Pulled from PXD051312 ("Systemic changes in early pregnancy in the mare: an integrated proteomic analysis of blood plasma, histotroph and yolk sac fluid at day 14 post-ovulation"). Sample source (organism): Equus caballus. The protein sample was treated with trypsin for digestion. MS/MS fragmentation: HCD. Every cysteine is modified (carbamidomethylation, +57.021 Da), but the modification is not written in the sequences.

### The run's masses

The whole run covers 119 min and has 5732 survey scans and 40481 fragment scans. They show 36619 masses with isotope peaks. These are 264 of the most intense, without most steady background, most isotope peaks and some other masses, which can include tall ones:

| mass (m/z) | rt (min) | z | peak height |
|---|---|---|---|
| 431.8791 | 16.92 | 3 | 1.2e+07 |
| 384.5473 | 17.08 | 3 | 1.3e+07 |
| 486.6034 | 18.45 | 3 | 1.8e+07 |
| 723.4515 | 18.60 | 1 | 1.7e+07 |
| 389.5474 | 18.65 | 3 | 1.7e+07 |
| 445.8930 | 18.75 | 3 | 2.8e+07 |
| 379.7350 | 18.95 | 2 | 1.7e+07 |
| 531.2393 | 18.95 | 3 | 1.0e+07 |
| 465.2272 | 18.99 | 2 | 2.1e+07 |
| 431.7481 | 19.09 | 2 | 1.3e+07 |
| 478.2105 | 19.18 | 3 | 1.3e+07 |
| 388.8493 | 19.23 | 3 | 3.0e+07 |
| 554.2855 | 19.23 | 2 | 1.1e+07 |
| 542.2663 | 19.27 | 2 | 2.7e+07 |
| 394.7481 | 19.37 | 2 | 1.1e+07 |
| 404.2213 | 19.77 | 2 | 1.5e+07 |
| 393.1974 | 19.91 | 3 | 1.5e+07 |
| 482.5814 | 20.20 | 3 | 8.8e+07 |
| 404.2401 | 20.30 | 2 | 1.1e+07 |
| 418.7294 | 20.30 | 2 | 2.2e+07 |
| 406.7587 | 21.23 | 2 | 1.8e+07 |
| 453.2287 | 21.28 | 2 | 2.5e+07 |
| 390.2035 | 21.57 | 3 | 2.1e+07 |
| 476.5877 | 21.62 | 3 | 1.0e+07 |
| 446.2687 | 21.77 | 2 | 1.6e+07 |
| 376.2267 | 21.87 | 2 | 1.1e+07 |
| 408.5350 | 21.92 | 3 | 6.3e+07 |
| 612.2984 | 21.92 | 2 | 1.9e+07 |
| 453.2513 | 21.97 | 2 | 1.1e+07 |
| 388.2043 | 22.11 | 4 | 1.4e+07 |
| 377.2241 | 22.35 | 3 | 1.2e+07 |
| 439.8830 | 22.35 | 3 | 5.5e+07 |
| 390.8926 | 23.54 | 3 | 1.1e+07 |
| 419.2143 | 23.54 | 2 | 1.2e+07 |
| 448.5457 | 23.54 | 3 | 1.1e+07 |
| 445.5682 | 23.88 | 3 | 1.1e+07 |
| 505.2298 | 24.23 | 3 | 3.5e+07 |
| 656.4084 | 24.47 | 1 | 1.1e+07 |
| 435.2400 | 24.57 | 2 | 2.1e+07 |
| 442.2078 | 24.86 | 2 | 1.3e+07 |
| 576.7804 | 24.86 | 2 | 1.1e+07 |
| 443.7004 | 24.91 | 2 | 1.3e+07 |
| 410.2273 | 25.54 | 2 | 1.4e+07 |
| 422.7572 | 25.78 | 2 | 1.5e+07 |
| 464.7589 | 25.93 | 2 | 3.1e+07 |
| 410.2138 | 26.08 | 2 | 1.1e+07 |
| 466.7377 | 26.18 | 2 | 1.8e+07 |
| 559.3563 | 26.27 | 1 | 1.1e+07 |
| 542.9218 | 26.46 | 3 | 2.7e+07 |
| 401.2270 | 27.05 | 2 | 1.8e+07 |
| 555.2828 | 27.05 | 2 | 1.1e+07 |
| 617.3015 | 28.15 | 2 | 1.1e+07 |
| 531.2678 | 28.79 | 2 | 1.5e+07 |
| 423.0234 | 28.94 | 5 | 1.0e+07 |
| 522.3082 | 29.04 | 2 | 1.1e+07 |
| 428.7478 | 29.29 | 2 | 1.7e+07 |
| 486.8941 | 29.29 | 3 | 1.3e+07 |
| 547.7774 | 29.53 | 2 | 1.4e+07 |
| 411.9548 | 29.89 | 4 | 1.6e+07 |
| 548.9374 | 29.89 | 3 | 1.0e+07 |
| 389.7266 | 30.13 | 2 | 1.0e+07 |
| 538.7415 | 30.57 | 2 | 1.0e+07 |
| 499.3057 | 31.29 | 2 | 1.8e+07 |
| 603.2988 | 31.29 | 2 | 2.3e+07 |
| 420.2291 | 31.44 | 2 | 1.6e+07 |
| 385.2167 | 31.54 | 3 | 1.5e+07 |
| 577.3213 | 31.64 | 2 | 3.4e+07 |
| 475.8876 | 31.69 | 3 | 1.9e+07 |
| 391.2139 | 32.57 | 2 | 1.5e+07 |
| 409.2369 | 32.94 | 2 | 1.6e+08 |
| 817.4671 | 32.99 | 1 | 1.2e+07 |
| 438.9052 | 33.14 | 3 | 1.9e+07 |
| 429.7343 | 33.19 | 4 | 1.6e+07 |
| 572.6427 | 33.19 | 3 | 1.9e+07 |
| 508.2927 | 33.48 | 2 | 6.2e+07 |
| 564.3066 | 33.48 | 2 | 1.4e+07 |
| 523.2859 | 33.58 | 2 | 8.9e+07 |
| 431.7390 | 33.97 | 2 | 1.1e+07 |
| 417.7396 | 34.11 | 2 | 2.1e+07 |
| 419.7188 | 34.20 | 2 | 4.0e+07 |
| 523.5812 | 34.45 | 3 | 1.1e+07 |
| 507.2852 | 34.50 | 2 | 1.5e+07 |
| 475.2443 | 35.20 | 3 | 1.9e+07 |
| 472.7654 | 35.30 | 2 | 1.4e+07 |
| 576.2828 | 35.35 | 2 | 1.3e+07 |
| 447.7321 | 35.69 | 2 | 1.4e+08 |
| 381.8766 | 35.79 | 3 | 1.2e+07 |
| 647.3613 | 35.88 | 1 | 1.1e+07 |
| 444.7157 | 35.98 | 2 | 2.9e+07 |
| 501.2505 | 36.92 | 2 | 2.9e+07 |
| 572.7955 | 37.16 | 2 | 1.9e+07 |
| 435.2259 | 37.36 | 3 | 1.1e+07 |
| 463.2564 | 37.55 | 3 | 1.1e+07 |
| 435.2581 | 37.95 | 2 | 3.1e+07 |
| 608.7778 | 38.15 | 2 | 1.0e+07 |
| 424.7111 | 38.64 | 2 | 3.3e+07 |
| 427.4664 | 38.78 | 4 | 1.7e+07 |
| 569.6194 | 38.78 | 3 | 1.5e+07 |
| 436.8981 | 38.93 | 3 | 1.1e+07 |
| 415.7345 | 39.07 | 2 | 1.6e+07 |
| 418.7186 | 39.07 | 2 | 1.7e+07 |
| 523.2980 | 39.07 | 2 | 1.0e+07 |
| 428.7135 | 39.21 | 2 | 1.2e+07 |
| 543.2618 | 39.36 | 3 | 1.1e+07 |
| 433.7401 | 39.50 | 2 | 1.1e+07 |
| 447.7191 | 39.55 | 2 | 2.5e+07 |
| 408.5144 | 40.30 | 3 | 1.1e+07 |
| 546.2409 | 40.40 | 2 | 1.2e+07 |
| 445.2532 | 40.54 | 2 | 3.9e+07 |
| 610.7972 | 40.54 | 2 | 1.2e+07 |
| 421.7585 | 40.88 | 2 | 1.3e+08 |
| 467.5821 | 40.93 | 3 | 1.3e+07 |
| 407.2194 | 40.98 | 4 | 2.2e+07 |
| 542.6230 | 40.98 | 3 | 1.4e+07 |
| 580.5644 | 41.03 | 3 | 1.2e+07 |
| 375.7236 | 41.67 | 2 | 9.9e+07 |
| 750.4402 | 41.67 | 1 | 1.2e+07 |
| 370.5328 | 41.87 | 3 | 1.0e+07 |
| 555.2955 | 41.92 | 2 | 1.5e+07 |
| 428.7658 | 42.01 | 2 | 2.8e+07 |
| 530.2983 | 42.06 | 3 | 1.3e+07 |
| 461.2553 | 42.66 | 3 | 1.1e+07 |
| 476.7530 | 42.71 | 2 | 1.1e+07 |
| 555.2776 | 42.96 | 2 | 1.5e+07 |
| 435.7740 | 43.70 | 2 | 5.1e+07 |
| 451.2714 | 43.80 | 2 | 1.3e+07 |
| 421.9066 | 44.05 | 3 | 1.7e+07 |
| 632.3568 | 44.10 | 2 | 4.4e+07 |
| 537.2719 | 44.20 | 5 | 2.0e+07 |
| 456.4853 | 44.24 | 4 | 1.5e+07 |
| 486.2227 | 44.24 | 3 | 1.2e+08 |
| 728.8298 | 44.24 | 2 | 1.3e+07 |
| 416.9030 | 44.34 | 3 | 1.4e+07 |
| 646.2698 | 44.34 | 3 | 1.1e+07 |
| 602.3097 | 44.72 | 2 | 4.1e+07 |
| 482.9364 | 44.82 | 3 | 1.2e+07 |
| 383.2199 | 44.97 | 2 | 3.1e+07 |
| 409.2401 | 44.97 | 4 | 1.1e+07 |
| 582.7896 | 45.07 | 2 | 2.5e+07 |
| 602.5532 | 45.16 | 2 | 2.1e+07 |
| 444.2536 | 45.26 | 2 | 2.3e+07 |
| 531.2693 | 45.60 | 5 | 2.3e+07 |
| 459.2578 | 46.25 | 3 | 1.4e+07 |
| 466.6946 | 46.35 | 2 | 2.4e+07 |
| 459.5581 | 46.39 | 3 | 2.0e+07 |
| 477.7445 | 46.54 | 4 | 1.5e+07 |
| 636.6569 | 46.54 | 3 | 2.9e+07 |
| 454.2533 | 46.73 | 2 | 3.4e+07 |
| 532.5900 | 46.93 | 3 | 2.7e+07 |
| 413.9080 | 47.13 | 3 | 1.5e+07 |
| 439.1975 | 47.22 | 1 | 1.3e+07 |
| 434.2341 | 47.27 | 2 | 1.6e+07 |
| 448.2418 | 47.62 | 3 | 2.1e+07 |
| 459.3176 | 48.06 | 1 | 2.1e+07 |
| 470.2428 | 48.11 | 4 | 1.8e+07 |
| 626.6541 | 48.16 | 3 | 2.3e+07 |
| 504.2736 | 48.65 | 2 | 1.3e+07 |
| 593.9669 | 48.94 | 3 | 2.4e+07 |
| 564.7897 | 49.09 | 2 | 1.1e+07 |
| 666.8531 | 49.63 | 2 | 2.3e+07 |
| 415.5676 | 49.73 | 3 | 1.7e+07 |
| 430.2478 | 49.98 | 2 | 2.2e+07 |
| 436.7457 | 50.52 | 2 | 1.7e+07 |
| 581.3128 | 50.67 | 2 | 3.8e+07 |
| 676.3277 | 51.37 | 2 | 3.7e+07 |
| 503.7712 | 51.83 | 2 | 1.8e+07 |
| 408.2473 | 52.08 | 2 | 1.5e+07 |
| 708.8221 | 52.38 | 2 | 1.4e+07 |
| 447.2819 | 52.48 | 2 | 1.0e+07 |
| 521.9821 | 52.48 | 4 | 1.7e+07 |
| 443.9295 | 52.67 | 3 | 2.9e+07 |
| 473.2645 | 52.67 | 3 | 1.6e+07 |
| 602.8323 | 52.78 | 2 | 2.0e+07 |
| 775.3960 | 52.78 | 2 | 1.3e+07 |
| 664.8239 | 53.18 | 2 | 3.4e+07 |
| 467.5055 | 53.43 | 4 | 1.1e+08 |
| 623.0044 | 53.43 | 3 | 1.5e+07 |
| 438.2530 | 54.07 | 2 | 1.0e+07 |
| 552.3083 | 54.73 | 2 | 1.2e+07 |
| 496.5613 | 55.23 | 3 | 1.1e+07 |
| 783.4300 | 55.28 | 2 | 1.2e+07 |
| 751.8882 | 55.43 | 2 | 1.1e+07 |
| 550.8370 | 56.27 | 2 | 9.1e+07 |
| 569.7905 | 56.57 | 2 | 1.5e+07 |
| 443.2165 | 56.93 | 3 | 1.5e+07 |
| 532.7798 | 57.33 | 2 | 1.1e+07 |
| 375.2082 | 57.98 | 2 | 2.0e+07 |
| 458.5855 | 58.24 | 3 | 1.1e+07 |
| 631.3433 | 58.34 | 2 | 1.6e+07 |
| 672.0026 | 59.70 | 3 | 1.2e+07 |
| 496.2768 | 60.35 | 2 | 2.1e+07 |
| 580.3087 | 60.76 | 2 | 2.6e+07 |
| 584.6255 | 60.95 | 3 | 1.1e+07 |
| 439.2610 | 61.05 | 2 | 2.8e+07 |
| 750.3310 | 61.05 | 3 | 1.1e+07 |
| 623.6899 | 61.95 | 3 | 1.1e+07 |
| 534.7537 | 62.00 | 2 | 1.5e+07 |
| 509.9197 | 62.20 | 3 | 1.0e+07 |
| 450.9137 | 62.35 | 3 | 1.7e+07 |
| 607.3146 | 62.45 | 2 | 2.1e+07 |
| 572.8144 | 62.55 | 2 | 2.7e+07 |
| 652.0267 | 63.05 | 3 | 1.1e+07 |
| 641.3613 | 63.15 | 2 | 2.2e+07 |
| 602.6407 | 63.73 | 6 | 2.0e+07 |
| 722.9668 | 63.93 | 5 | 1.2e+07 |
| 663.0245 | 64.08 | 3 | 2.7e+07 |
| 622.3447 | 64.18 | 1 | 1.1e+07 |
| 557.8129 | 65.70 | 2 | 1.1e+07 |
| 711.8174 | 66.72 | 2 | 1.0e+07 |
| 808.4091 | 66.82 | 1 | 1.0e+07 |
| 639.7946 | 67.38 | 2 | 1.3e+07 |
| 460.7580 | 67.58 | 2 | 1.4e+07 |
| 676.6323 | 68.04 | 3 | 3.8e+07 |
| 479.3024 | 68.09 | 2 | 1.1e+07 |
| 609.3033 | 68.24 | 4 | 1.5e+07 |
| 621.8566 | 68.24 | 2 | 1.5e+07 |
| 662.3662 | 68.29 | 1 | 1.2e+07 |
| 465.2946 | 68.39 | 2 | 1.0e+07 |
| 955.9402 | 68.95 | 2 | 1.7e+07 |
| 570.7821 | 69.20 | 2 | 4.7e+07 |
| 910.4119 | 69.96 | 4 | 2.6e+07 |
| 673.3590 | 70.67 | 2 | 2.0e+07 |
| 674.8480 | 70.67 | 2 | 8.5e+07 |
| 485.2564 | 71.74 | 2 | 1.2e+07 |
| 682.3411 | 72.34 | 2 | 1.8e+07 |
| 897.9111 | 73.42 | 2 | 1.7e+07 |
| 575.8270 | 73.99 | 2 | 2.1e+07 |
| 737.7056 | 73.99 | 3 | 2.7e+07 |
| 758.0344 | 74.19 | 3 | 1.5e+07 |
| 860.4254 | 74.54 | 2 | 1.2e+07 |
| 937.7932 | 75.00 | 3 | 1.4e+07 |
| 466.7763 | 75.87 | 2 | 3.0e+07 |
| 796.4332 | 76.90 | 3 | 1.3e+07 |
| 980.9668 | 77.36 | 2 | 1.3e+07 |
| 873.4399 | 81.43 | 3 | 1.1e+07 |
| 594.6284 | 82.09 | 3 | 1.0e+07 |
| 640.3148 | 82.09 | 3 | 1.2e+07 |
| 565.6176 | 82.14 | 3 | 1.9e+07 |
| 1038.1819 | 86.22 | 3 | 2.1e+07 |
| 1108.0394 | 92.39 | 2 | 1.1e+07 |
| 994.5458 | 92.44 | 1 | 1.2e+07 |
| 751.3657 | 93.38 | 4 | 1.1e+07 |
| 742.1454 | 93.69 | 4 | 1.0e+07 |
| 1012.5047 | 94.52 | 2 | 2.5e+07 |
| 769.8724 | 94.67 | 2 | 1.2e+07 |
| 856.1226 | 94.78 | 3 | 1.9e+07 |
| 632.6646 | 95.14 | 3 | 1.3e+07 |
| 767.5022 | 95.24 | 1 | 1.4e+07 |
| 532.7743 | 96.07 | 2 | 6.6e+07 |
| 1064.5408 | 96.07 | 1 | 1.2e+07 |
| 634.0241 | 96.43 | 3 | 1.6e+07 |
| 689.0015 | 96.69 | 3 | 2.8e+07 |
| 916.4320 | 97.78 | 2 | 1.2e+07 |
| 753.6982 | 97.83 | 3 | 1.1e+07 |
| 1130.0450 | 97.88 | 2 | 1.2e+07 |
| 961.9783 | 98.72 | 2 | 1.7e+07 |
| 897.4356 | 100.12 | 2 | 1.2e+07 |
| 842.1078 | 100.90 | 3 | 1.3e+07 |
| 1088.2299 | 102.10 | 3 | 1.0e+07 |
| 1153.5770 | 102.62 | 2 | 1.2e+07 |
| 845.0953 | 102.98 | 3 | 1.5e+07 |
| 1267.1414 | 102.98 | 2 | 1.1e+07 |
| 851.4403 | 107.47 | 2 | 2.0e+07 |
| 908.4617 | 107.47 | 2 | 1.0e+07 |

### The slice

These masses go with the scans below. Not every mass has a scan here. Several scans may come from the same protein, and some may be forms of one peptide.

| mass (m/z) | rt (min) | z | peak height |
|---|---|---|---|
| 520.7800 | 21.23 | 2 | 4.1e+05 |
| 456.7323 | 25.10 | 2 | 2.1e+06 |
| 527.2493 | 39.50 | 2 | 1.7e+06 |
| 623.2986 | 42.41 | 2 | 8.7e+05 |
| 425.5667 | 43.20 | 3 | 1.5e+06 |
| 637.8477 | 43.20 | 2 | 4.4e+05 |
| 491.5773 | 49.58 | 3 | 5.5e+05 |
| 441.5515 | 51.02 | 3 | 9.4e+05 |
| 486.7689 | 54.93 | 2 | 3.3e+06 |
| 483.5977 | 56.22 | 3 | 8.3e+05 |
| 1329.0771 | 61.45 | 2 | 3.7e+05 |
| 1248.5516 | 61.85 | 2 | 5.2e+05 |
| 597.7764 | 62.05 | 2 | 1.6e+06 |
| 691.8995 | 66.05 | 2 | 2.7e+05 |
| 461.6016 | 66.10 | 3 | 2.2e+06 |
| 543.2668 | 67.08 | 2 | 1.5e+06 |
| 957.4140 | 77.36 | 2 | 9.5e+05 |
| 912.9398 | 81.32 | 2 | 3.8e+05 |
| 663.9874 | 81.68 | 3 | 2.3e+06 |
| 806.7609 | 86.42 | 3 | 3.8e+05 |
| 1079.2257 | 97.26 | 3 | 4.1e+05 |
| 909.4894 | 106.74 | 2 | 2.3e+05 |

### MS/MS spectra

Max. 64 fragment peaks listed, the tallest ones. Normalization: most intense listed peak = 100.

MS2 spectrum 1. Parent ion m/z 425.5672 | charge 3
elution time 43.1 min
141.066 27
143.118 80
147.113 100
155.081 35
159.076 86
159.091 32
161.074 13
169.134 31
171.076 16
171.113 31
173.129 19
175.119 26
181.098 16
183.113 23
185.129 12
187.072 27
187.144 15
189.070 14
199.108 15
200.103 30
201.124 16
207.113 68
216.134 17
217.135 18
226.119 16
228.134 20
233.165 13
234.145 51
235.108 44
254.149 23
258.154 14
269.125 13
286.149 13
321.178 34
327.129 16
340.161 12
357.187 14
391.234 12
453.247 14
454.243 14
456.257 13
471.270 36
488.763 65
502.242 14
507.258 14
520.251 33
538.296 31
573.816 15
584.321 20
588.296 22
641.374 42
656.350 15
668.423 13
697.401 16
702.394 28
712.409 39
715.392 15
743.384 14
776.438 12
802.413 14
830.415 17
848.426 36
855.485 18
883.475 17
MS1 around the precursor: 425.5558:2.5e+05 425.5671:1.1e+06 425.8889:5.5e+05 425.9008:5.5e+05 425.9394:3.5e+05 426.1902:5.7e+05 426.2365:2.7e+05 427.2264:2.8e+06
Assigned peaks: y1 +K (147.113); y2 +S (234.145); y3 +S (321.178); y4 +W (507.258); y6 +RL (776.438); y7^2 +E (453.247); y8^2 +A (488.763); y9^2 +V (538.296); y10^2 +A (573.816); b3 +AGA (200.103); y2-H2O (216.134); int. GAV (228.134); int. AER (357.187); int. VAER (456.257); W immonium (159.091)
Assignment: AGAVAERLWSSK
Probability: 99%

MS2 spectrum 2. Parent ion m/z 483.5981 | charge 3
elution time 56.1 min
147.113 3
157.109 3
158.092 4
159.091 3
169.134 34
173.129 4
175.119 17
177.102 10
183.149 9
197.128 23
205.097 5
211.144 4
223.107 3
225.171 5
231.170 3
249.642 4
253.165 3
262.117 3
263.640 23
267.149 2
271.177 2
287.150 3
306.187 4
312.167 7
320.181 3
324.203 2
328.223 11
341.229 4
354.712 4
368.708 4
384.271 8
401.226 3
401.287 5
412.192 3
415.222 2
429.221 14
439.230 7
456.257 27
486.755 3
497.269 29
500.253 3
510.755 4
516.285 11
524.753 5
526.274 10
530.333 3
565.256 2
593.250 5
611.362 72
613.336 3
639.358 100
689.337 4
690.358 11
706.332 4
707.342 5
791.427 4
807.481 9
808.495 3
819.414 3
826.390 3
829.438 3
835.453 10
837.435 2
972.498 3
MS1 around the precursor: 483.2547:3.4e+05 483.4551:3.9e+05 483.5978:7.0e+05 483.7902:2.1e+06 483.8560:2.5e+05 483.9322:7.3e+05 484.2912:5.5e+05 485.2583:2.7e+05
Assigned peaks: y1 +R (175.119); y3 +LL (401.287); y4 +E (530.333); y5 +C (690.358); y7^2 +FR (497.269); b3 +RLA (341.229); b4 +D (456.257); b8^2 (524.753); y1-H2O (157.109); y1-NH3 (158.092); y2-NH3 (271.177); y6-NH3 (829.438); y6-NH3^2 (415.222); b2-NH3 (253.165); b3-NH3 (324.203); b4-NH3 (439.230); int. FRCE (593.250)
Assignment: RLADFRCELLR
Probability: 99%

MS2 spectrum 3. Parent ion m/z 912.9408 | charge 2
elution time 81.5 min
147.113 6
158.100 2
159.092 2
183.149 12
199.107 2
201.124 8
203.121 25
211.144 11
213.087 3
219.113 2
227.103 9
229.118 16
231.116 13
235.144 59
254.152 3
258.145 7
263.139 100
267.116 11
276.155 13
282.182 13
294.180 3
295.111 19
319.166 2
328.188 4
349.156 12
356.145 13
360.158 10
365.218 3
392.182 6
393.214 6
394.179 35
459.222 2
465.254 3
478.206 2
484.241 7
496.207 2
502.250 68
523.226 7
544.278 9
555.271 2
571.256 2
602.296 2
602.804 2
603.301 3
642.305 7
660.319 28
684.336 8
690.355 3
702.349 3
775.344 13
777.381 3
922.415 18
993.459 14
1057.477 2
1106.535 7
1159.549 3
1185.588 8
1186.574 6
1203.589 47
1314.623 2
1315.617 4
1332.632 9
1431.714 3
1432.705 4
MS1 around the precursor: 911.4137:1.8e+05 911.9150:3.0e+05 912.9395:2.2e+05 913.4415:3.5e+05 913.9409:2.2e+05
Assigned peaks: y1 +K (147.113); y2 +Q(deam) (276.155); y4 +PE (502.250); y5 +T (603.301); y6 +G (660.319); y7 +D (775.344); y8 +F (922.415); y9 +A (993.459); y10 +L (1106.535); y11 +P (1203.589); y11^2 (602.296); y12 +E (1332.632); b2 +VY (263.139); b3 +M (394.179); y2-H2O (258.145); y4-H2O (484.241); y6-H2O (642.305); y11-H2O (1185.588); y12-H2O (1314.623); y12-NH3 (1315.617); a2 (235.144); int. PL-CO (183.149); int. TP (199.107); int. VE-CO (201.124); int. MV-CO (203.121); int. PL (211.144); int. AF (219.113); int. EP (227.103); int. VE (229.118); int. MV (231.116); int. YM-CO (267.116); int. PLA (282.182); int. YM (295.111); int. PEQ(deam) (356.145); int. MVE (360.158); int. YMVE (523.226); int. PLAFD (544.278)
Assignment: VYMVEPLAFDGTPEQ(deam)K
Probability: 99%

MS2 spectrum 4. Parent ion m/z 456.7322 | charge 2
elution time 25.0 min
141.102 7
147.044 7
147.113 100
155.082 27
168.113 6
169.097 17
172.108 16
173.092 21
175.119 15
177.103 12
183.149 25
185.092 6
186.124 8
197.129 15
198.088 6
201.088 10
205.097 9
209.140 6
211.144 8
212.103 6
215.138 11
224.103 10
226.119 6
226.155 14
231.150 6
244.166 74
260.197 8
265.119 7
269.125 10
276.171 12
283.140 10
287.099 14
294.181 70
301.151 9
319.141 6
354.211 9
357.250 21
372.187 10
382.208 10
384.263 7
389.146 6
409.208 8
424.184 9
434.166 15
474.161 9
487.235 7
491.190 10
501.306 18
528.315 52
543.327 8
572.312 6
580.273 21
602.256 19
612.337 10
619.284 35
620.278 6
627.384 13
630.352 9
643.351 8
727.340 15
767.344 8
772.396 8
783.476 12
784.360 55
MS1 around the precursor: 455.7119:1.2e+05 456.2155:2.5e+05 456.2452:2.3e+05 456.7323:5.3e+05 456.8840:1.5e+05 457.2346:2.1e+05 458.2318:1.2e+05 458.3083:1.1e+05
Assigned peaks: y1 +K (147.113); y2 +F (294.181); y3 +D (409.208); y5 +GN (580.273); y6 +F (727.340); y7 +G (784.360); b2 +KG (186.124); b6 (619.284); y2-H2O (276.171); b2-H2O (168.113); b2-NH3 (169.097); b5-NH3 (487.235); b6-NH3 (602.256); int. GND (287.099); int. FGN (319.141); int. FGND (434.166)
Assignment: KGFGNDFK
Probability: 99%

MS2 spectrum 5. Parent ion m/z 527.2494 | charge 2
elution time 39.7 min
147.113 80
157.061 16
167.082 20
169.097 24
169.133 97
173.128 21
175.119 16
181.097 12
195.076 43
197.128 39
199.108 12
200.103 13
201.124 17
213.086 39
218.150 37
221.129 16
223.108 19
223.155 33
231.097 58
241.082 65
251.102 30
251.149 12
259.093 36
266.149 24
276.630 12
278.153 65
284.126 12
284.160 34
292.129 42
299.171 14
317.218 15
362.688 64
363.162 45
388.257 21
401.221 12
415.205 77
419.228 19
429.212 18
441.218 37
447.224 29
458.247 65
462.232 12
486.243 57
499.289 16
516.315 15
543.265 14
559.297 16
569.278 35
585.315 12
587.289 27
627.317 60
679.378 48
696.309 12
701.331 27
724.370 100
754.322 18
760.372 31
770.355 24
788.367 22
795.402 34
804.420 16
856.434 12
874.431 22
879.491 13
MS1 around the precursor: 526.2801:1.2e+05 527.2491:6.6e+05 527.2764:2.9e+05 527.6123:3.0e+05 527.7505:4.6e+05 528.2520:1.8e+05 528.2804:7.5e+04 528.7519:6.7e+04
Assigned peaks: y1 +K (147.113); y2 +M (278.153); y3 +Y (441.218); y5 +VS (627.317); y6 +P (724.370); y6^2 (362.688); y7 +A (795.402); b2 +EE (259.093); b2-H2O (241.082); a2 (231.097); int. PVS-H2O (266.149); int. PVS (284.160); int. PVSY (447.224)
Assignment: EEAPVSYMK
Probability: 99%
Likely also present: RGSNATNSLYQAVAK (3+), giving y2 (218.150); y3 (317.218); y4 (388.257); b4 (415.205); b5 (486.243); y5 (516.315); b6 (587.289); y6 (679.378); b7 (701.331); b8 (788.367); y8 (879.491)

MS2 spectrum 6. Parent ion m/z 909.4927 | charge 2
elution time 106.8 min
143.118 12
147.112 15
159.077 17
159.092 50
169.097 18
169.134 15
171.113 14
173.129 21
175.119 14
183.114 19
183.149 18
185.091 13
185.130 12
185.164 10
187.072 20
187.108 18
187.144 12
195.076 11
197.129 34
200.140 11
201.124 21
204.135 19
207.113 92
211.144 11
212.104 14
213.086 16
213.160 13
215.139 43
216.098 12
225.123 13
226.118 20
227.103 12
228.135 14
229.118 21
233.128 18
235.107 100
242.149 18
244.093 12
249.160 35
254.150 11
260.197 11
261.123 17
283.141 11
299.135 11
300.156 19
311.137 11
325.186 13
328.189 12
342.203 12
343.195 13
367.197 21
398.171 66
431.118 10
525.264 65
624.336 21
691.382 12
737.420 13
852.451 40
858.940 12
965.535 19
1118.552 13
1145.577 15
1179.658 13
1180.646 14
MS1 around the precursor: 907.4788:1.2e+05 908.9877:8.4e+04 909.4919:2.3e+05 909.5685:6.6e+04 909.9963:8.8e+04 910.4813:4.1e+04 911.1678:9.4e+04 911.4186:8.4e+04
Assigned peaks: y1 +K (147.112); y2 +G (204.135); y3 +Y (367.197); y5 +SA (525.264); y6 +V (624.336); y7 +I (737.420); y8 +D (852.451); y9 +L (965.535); y11 +TL (1179.658); b2 +SF (235.107); b3 +Y (398.171); y2-NH3 (187.108); a2 (207.113); int. IQT-H2O (325.186); int. DIV (328.189); int. LLD (342.203); int. IQT (343.195)
Assignment: SFYIQTLLDIVSAYGK
Probability: 90%

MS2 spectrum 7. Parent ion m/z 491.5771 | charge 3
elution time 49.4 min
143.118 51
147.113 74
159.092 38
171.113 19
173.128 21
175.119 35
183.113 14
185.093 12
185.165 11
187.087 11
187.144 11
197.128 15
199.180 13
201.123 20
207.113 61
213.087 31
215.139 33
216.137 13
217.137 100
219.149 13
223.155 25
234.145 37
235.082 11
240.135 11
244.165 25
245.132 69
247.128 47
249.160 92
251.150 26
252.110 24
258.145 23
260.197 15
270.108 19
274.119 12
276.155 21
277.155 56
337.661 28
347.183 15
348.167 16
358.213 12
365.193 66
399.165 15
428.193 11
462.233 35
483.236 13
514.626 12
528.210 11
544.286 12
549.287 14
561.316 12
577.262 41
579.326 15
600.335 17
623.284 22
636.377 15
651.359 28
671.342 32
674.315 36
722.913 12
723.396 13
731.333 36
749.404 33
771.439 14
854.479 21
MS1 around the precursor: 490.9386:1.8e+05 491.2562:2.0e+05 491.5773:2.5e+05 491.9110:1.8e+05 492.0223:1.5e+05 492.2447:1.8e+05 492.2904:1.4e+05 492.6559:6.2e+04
Assigned peaks: y1 +K (147.113); y2 +E (276.155); y3 +W (462.233); y4 +D (577.262); y5 +P (674.315); y5^2 (337.661); y6 +G (731.333); b3 +LNH (365.193); b5 +IT (579.326); y2-H2O (258.145); b3-H2O (347.183); b3-NH3 (348.167); b5-H2O (561.316); int. GPD (270.108); int. PDW (399.165); int. PDWE (528.210); W immonium (159.092)
Assignment: LNHITYGPDWEK
Probability: 99%

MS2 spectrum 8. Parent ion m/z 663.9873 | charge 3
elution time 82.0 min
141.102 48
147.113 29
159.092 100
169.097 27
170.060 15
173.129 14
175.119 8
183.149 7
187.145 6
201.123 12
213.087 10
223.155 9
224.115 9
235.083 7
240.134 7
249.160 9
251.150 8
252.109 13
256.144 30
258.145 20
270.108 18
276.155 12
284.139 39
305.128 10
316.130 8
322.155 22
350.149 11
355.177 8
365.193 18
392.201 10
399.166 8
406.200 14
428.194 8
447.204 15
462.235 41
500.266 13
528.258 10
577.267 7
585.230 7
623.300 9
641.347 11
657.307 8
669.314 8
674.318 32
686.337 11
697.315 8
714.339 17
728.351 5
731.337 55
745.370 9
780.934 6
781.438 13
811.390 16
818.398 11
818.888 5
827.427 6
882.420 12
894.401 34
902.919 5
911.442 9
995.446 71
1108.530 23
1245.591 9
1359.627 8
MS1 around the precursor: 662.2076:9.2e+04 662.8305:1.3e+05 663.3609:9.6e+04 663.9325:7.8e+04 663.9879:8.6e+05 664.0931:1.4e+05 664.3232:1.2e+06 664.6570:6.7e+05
Against scan 7, the neutral mass is about 517.23 Da heavier. Shared peaks include that scan's y1, y2, y3, y4, y5 and y6. Shifted by that mass: scan 7's b3 to 882.420 (b7 here).
Assigned peaks: y1 +K (147.113); y2 +E (276.155); y3 +W (462.235); y4 +D (577.267); y5 +P (674.318); y6 +G (731.337); y7 +Y (894.401); y8 +T (995.446); y9 +I (1108.530); y10 +H (1245.591); y10^2 (623.300); y11 +N (1359.627); y13^2 +YL (818.398); y14^2 +W (911.442); b2 +AP (169.097); b3 +W (355.177); b6 +YLN (745.370); b7 +H (882.420); y2-H2O (258.145); y14-NH3^2 (902.919); a2 (141.102); int. PD (213.087); int. HI-CO (223.155); int. NH-CO (224.115); int. HI (251.150); int. NH (252.109); int. PW-CO (256.144); int. GPD (270.108); int. PW (284.139); int. WE (316.130); int. WY-CO (322.155); int. WY (350.149); int. LNH (365.193); int. PDW (399.166); int. PWY (447.204); int. YLNH (528.258); int. PWYLNH (811.390); W immonium (159.092)
Assignment: APWYLNHITYGPDWEK
Probability: 99%

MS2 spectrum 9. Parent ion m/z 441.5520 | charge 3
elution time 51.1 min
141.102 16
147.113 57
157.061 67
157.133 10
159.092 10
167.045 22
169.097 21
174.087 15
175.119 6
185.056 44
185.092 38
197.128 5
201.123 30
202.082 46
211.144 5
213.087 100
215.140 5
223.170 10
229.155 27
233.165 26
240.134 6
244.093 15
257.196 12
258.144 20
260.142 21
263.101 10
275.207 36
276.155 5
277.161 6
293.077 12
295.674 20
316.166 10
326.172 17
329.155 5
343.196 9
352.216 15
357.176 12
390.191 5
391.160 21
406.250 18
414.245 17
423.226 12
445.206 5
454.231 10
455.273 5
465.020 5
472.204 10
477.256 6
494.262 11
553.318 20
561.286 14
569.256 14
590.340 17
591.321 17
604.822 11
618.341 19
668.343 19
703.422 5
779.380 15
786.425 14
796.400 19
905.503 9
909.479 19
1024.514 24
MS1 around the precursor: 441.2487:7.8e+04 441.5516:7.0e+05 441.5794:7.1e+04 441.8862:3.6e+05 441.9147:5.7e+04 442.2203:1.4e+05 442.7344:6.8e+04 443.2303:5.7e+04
Assigned peaks: y1 +K (147.113); y2 +K (275.207); y3 +M (406.250); y4 +F (553.318); y4^2 (277.161); y5 +D (668.343); y6 +Q (796.400); y7 +I (909.479); y8 +D (1024.514); y9^2 +P (561.286); b2 +SN (202.082); y2-H2O (257.196); y6-NH3 (779.380); y6-NH3^2 (390.191); b2-NH3 (185.056); a2 (174.087); int. PDI (326.172); int. DIQ (357.176); int. QDF (391.160); int. PDIQ (454.231); int. DIQD (472.204); int. PDIQD (569.256)
Assignment: SNPDIQDFMKK
Probability: 99%

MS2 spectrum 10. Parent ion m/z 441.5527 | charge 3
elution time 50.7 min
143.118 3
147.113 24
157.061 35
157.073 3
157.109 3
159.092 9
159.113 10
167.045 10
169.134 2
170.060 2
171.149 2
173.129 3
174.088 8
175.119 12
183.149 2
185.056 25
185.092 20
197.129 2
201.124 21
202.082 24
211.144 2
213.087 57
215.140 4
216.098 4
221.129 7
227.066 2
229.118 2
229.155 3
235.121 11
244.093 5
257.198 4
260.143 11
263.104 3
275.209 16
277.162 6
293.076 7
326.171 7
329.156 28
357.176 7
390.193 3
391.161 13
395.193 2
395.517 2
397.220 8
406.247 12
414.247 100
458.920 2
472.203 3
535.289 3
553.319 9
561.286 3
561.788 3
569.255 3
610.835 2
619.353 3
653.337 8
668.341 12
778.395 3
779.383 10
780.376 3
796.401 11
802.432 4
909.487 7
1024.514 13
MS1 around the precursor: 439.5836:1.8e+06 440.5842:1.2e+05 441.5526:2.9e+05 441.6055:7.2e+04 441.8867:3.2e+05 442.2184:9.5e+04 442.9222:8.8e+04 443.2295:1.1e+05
Same precursor as scan 9 and at about the same time. Shared peaks include that scan's y3, y4, y4^2, y5, y6, y7, y8 and y9^2.
Assigned peaks: y1 +K (147.113); y2 +K (275.209); y3 +M (406.247); y4 +F (553.319); y4^2 (277.162); y5 +D (668.341); y6 +Q (796.401); y7 +I (909.487); y8 +D (1024.514); y9^2 +P (561.286); b2 +SN (202.082); y2-H2O (257.198); y6-H2O (778.395); y6-NH3 (779.383); y6-NH3^2 (390.193); b2-NH3 (185.056); a2 (174.088); int. PDI (326.171); int. DIQ (357.176); int. QDF (391.161); int. DIQD (472.203); int. PDIQD (569.255); y9^2 iso1 (561.788)
Assignment: SNPDIQDFMKK
Probability: 99%

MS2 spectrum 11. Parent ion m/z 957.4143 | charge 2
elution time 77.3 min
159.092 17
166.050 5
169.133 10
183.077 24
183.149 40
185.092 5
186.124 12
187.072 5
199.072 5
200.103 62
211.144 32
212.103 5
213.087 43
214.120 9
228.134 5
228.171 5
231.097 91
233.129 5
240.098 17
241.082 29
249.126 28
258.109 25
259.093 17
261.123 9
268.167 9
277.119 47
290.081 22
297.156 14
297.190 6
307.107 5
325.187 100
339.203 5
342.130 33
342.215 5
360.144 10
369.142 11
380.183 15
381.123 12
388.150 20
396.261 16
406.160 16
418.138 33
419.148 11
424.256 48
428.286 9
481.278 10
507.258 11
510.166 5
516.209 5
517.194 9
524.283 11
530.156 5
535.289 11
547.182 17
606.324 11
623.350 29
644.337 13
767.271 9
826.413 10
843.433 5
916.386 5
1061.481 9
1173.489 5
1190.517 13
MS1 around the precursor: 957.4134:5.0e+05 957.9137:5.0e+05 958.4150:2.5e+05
Assigned peaks: b2 +AQ (200.103); b3 +P (297.156); b5 +LN (524.283); b6 +V (623.350); b8 +GY (843.433); y2-H2O (231.097); y3-H2O (360.144); b2-NH3 (183.077); b5-NH3 (507.258); b6-NH3 (606.324); b8-NH3 (826.413); int. PLN (325.187); int. QPL (339.203); int. GYC (381.123); int. EFE-H2O (388.150); int. EFE (406.160); int. CEQ (418.138); int. PLNV (424.256); int. PLNVG (481.278); int. GYCE (510.166); int. CEQE (547.182); int. PLNVGY (644.337)
Assignment: AQPLNVGYCEQEFEET
Probability: 85%

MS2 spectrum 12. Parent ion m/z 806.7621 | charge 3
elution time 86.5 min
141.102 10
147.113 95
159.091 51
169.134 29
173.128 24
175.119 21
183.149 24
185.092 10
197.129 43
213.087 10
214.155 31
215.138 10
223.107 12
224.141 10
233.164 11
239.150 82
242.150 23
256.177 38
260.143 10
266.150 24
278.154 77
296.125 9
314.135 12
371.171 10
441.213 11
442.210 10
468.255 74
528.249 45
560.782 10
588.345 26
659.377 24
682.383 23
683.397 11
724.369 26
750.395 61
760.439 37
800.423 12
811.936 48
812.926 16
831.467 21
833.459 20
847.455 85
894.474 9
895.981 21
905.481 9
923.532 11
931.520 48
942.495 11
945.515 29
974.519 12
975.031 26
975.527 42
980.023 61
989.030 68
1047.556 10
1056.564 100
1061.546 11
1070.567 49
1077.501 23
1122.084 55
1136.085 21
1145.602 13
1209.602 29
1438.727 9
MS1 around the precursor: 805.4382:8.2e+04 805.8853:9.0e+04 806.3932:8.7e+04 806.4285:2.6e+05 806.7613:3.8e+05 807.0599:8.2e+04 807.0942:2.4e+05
Assigned peaks: y1 +K (147.113); y2 +M (278.154); y3 +Y (441.213); y4 +S (528.249); y6 +PV (724.369); y10 (1209.602); b2 +VR (256.177); b4 +PD (468.255); b6 +TI (682.383); b8 +IQ (923.532); b13^2 (811.936); b14^2 +A (847.455); b15^2 +P (895.981); b16^2 +V (945.515); b17^2 +S (989.030); b18^2 +Y (1070.567); b19^2 +M (1136.085); y2-H2O (260.143); b2-NH3 (239.150); b17-H2O^2 (980.023); parent-H2O^3 (800.423); int. PV-CO (169.134); int. PD-CO (185.092); int. PV (197.129); int. PD (213.087); int. IQ-CO (214.155); int. TI (215.138); int. IQ (242.150); int. PDT-H2O (296.125); int. PDT (314.135); W immonium (159.091)
Assignment: VRPDTIIQVWREEAPVSYMK picked at isotope +1
Probability: 99%

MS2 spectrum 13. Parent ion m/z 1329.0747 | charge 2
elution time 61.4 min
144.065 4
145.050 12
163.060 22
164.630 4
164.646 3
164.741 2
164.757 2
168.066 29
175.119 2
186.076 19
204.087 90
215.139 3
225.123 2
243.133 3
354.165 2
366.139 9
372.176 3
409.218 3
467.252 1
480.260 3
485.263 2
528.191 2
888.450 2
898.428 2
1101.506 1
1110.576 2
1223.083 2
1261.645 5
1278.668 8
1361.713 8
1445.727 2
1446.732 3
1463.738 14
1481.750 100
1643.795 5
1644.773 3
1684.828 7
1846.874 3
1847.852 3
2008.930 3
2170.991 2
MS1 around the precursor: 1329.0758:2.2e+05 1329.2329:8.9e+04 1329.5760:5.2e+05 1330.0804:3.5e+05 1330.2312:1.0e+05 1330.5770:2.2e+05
Assigned peaks: y1 +R (175.119); y3 +SF (409.218); y4 +A (480.260); b2 +EL (243.133); b3 +E (372.176); b4 +L (485.263); b2-H2O (225.123); b3-H2O (354.165); b4-H2O (467.252); a2 (215.139); HexNAc fragment (144.065); HexNAc-2H2O (168.066); HexNAc-H2O (186.076); HexNAc (204.087); HexHexNAc (366.139); Hex2HexNAc (528.191); Y0 (1278.668); Y1 (1481.750); Y2 (1684.828); Y3 (1846.874); Y4 (2008.930); Y5 (2170.991)
Assignment: ELELVTN(HexNAc2Hex6)ASFR
Probability: 90%

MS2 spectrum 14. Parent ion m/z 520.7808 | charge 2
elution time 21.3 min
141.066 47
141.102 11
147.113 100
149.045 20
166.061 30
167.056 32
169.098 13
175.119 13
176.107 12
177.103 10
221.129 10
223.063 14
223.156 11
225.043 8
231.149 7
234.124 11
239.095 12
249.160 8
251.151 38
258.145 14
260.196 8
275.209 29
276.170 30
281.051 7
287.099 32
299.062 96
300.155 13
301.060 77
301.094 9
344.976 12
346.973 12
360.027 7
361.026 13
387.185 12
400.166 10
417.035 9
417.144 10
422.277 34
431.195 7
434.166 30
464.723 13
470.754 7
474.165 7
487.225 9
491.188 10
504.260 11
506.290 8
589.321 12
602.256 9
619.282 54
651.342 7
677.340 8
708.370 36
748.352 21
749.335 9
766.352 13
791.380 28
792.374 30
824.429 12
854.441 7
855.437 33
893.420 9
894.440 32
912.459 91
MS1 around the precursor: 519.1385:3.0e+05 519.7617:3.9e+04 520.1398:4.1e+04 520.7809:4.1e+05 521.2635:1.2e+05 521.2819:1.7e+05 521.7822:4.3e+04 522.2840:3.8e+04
Against scan 4, this peptide measures about 128.10 Da heavier. Shared peaks include scan 4's b6 and y1. Shifted by that mass: that scan's y2 to 422.277 (y3 here), y5 to 708.370 (y6 here), y6 to 855.437 (y7 here), y7 to 912.459 (y8 here).
Assigned peaks: y1 +K (147.113); y2 +K (275.209); y3 +F (422.277); y5 +ND (651.342); y6 +G (708.370); y7 +F (855.437); y8 +G (912.459); b5 (504.260); b6 +D (619.282); b7 +F (766.352); b8 +K (894.440); b2-NH3 (169.098); b5-NH3 (487.225); b6-NH3 (602.256); b7-H2O (748.352); b7-NH3 (749.335); int. GND (287.099); int. FGND (434.166)
Assignment: KGFGNDFKK
Probability: 99%

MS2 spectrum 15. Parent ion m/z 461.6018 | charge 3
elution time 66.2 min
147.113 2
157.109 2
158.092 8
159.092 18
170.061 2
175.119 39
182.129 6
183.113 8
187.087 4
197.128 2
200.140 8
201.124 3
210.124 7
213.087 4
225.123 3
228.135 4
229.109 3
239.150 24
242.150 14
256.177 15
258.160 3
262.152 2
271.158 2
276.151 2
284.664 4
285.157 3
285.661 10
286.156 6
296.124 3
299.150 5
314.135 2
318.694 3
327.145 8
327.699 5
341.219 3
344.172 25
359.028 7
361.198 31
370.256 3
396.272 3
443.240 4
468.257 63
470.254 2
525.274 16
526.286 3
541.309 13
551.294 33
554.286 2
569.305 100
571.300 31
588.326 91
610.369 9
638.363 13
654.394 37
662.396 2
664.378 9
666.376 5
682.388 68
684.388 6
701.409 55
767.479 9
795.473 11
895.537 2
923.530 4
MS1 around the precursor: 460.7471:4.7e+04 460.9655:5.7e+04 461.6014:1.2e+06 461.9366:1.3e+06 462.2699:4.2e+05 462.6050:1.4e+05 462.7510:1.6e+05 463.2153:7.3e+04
Assigned peaks: y1 +R (175.119); y2 +W (361.198); y4 +QV (588.326); y5 +I (701.409); b2 +VR (256.177); b4 +PD (468.257); b5 +T (569.305); b5^2 (285.157); b6 +I (682.388); b7 +I (795.473); b8 +Q (923.530); y1-H2O (157.109); y1-NH3 (158.092); y2-NH3 (344.172); y3-NH3 (443.240); y4-NH3 (571.300); y4-NH3^2 (286.156); y5-NH3 (684.388); b2-NH3 (239.150); b5-H2O (551.294); b5-H2O^2 (276.151); b6-H2O (664.378); a5 (541.309); a6 (654.394); a7 (767.479); a8 (895.537); int. QV-CO (200.140); int. PD (213.087); int. QV (228.135); int. IQ (242.150); int. PDT-H2O (296.124); int. PDT (314.135); int. IQV (341.219); W immonium (159.092)
Assignment: VRPDTIIQVWR
Probability: 99%

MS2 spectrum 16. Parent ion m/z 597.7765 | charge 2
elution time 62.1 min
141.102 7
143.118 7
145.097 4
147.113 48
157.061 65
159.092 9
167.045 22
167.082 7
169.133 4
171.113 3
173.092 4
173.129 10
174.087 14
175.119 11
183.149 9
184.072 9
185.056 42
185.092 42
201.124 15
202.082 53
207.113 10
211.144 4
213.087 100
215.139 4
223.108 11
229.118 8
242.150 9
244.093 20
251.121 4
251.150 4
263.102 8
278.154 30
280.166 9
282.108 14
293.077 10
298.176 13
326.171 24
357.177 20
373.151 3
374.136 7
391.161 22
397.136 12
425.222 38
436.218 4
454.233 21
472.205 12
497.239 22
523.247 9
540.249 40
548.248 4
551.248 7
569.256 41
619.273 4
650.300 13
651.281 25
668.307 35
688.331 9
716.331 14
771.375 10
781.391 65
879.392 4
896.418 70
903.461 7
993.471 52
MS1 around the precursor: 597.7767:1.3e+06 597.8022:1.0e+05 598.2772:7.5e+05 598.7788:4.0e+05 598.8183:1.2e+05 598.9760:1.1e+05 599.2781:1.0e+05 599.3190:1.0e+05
Compared with scan 9, this peptide measures about 128.10 Da lighter. Shared peaks include that scan's b2 and y1. Shifted by that mass: scan 9's y3 to 278.154 (y2 here), y4 to 425.222 (y3 here), y5 to 540.249 (y4 here), y6 to 668.307 (y5 here), y7 to 781.391 (y6 here).
Assigned peaks: y1 +K (147.113); y2 +M (278.154); y3 +F (425.222); y4 +D (540.249); y5 +Q (668.307); y6 +I (781.391); y7 +D (896.418); y8 +P (993.471); y8^2 (497.239); b2 +SN (202.082); y5-H2O (650.300); y5-NH3 (651.281); y7-NH3 (879.392); b2-H2O (184.072); b2-NH3 (185.056); b3-NH3 (282.108); b4-NH3 (397.136); a2 (174.087); int. PD-CO (185.092); int. DI-CO (201.124); int. PD (213.087); int. DI (229.118); int. IQ (242.150); int. QD (244.093); int. DF (263.102); int. PDI (326.171); int. DIQ (357.177); int. QDF (391.161); int. PDIQ (454.233); int. DIQD (472.205); int. PDIQD (569.256); int. PDIQDF (716.331)
Assignment: SNPDIQDFMK
Probability: 99%

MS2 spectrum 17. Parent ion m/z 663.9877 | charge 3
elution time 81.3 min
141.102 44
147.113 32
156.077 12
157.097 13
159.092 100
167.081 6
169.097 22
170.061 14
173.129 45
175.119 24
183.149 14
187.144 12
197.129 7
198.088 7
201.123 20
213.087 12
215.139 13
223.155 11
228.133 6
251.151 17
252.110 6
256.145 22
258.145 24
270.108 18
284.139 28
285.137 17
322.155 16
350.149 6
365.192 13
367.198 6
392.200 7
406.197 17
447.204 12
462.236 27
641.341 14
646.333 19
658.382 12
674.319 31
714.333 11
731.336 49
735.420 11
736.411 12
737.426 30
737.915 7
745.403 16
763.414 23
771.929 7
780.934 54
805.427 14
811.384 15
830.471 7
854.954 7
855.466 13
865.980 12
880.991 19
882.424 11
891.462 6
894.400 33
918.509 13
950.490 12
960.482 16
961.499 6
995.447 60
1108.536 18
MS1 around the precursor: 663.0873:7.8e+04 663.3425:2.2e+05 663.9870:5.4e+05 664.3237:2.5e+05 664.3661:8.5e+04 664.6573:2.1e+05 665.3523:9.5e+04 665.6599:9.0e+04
Same precursor as scan 8. The peaks in common include scan 8's b7, y1, y3, y5, y6, y7, y8 and y9.
Assigned peaks: y1 +K (147.113); y3 +WE (462.236); y5 +PD (674.319); y6 +G (731.336); y7 +Y (894.400); y8 +T (995.447); y9 +I (1108.536); b2 +AP (169.097); b7 (882.424); y2-H2O (258.145); a2 (141.102); int. GPD (270.108); int. LNH (365.192); int. PWY (447.204); int. PWYLNH (811.384); W immonium (159.092)
Assignment: APWYLNHITYGPDWEK
Probability: 99%

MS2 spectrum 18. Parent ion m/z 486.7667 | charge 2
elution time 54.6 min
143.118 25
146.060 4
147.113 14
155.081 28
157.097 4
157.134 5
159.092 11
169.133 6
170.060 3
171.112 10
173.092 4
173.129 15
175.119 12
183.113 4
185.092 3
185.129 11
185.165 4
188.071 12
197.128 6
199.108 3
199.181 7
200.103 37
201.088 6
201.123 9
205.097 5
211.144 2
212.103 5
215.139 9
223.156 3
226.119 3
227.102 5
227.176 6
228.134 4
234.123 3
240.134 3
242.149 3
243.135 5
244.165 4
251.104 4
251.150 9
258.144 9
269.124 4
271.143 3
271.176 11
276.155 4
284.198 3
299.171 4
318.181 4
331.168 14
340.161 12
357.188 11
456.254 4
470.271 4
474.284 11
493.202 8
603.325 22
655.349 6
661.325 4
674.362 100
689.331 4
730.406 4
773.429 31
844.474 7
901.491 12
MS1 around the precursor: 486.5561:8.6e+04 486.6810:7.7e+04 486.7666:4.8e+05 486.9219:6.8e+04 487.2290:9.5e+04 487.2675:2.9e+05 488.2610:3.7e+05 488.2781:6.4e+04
Compared with scan 1, the neutral mass is about 302.16 Da lighter. Recurring here: scan 1's b3. Moved by the same mass: that scan's y4 to 205.097 (y1 here), y6 to 474.284 (y3 here).
Assigned peaks: y1 +W (205.097); y2 +L (318.181); y3 +R (474.284); y4 +E (603.325); y5 +A (674.362); y6 +V (773.429); y7 +A (844.474); y8 +G (901.491); b3 +AGA (200.103); b4 +V (299.171); b7 +AER (655.349); a4 (271.176); int. AV-CO (143.118); int. AV (171.112); int. AE-CO (173.092); int. AE (201.088); int. GAV (228.134); int. AVA (242.149); int. AER (357.188); int. VAER (456.254); int. AERL (470.271); W immonium (159.092)
Assignment: AGAVAERLW
Probability: 99%

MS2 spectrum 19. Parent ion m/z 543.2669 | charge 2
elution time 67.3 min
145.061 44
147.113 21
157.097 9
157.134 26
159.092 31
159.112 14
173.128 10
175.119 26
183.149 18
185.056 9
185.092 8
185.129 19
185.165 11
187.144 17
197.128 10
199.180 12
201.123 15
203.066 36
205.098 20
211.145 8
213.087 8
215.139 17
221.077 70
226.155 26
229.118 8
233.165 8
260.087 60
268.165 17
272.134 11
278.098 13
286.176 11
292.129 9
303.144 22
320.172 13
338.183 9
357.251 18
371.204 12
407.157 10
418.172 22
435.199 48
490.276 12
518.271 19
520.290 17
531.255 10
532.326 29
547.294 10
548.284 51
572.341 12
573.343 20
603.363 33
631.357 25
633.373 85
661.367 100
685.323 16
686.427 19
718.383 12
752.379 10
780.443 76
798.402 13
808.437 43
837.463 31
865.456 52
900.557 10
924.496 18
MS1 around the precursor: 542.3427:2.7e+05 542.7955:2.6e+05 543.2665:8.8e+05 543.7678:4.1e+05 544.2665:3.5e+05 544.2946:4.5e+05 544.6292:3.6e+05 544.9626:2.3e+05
Assigned peaks: y2 +SD (221.077); y3 +G (278.098); b2 +YR (320.172); b3 +D (435.199); b4 +L (548.284); b5 +L (661.367); b6 +F (808.437); b7 +G (865.456); y2-H2O (203.066); y3-H2O (260.087); y4-H2O (407.157); b2-NH3 (303.144); b3-NH3 (418.172); b4-NH3 (531.255); a4 (520.290); a5 (633.373); a6 (780.443); a7 (837.463); int. FGS (292.129)
Assignment: YRDLLFGSD
Probability: 99%

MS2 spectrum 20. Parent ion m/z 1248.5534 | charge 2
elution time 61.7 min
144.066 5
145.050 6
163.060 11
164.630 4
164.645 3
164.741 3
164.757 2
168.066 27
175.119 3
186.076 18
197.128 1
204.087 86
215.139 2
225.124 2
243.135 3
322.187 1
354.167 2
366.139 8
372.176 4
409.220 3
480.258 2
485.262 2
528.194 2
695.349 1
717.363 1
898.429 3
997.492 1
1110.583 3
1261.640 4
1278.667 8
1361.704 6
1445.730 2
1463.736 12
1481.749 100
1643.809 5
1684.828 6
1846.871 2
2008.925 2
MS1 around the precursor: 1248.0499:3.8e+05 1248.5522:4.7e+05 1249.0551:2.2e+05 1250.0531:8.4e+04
Assigned peaks: y1 +R (175.119); y2 +F (322.187); y3 +S (409.220); y4 +A (480.258); y6 +TN (695.349); b2 +EL (243.135); b3 +E (372.176); b4 +L (485.262); b2-H2O (225.124); b3-H2O (354.167); a2 (215.139); HexNAc fragment (144.066); HexNAc-2H2O (168.066); HexNAc-H2O (186.076); HexNAc (204.087); HexHexNAc (366.139); Hex2HexNAc (528.194); Y0 (1278.667); Y1 (1481.749); Y2 (1684.828); Y3 (1846.871); Y4 (2008.925)
Assignment: ELELVTN(HexNAc2Hex5)ASFR picked at isotope +1
Probability: 90%

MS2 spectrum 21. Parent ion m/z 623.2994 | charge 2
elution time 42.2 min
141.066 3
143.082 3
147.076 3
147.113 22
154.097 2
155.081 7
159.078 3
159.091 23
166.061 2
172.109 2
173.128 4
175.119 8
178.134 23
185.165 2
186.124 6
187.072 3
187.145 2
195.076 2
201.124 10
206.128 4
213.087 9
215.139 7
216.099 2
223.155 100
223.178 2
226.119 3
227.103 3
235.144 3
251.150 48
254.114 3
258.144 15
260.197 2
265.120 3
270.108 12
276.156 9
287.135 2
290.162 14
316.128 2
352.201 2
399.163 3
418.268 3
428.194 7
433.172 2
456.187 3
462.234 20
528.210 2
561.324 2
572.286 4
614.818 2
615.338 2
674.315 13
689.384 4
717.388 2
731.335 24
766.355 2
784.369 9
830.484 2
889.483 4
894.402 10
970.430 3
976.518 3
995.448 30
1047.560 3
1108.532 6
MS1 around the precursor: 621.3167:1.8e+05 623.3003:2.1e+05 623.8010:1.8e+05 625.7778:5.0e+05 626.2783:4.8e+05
Relative to scan 7, the neutral mass is about 227.13 Da lighter. The peaks in common include that scan's y1, y2, y3, y5 and y6. Shifted by that mass: that scan's b5 to 352.201 (b3 here).
Assigned peaks: y1 +K (147.113); y2 +E (276.156); y3 +W (462.234); y5 +PD (674.315); y6 +G (731.335); y7 +Y (894.402); y8 +T (995.448); y9 +I (1108.532); b2 +HI (251.150); b3 +T (352.201); b5 +YG (572.286); b7 +PD (784.369); b8 +W (970.430); y2-H2O (258.144); b7-H2O (766.355); a2 (223.155); int. GP (155.081); int. IT-CO (187.145); int. PD (213.087); int. IT (215.139); int. TY (265.120); int. GPD (270.108); int. WE (316.128); int. YGPD (433.172); int. GPDW (456.187); int. PDWE (528.210); W immonium (159.091)
Assignment: HITYGPDWEK
Probability: 99%

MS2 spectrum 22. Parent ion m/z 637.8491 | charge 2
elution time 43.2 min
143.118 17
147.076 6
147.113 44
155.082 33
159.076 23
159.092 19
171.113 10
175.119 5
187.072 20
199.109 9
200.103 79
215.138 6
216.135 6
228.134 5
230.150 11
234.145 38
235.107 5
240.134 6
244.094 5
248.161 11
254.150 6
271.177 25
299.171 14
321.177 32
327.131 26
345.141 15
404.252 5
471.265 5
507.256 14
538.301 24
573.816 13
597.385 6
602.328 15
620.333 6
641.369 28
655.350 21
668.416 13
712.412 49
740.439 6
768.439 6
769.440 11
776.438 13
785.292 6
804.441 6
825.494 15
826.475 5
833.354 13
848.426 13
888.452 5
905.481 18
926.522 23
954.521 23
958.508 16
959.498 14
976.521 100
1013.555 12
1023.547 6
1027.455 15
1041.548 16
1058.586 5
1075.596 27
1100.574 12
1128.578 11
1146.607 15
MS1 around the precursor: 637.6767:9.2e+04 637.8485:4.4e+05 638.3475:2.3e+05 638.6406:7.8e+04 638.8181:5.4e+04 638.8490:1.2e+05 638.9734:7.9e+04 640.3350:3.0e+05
Same neutral mass as scan 1, in a different charge state and at about the same time. The peaks in common include that scan's b3, y1, y2, y3, y4, y6, y9^2 and y10^2.
Assigned peaks: y1 +K (147.113); y2 +S (234.145); y3 +S (321.177); y4 +W (507.256); y6 +RL (776.438); y7 +E (905.481); y8 +A (976.521); y9 +V (1075.596); y9^2 (538.301); y10^2 +A (573.816); y11^2 +G (602.328); b3 +AGA (200.103); b4 +V (299.171); b7 +AER (655.350); b8 +L (768.439); b9 +W (954.521); b10 +S (1041.548); b11 +S (1128.578); y2-H2O (216.135); y7-NH3 (888.452); y8-H2O (958.508); y8-NH3 (959.498); b10-H2O (1023.547); a4 (271.177); a8 (740.439); a9 (926.522); a10 (1013.555); int. AV-CO (143.118); int. AV (171.113); int. GAV (228.134); W immonium (159.092)
Assignment: AGAVAERLWSSK
Probability: 99%

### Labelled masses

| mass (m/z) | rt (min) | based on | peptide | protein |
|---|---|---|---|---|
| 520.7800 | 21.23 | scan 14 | KGFGNDFKK | HEXA |
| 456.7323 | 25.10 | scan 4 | KGFGNDFK | HEXA |
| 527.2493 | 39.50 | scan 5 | EEAPVSYMK | HEXA |
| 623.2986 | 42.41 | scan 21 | HITYGPDWEK | HEXA |
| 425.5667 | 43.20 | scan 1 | AGAVAERLWSSK | HEXA |
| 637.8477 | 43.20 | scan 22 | AGAVAERLWSSK | HEXA |
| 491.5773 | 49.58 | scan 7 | LNHITYGPDWEK | HEXA |
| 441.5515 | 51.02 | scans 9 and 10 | SNPDIQDFMKK | HEXA |
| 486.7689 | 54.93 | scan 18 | AGAVAERLW | HEXA |
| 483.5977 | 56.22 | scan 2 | RLADFRCELLR | HEXA |
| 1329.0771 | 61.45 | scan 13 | ELELVTN(HexNAc2Hex6)ASFR | HEXA |
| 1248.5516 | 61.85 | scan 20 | ELELVTN(HexNAc2Hex5)ASFR picked at isotope +1 | HEXA |
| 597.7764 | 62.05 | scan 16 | SNPDIQDFMK | HEXA |
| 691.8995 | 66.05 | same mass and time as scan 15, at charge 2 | VRPDTIIQVWR | HEXA |
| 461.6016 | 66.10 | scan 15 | VRPDTIIQVWR | HEXA |
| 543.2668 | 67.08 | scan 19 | YRDLLFGSD | HEXA |
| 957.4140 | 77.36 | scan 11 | AQPLNVGYCEQEFEET | HEXA |
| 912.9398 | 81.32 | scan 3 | VYMVEPLAFDGTPEQ(deam)K | HEXA |
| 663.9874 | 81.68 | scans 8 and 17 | APWYLNHITYGPDWEK | HEXA |
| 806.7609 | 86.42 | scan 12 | VRPDTIIQVWREEAPVSYMK picked at isotope +1 | HEXA |
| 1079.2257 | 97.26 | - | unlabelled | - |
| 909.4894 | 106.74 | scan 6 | SFYIQTLLDIVSAYGK | HEXA |

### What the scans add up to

- Scans 1, 2, 3, 4, 5, 6, 7, 8, 9, 10, 11, 12, 13, 14, 15, 16, 17, 18, 19, 20, 21 and 22: 18 peptides of Beta-hexosaminidase (HEXA, A0A5F5PPC4). These scans cover residues 68-76, 331-350, 353-368, 383-413, 418-449, 477-488, 499-509 and 514-529 of its 529 residues.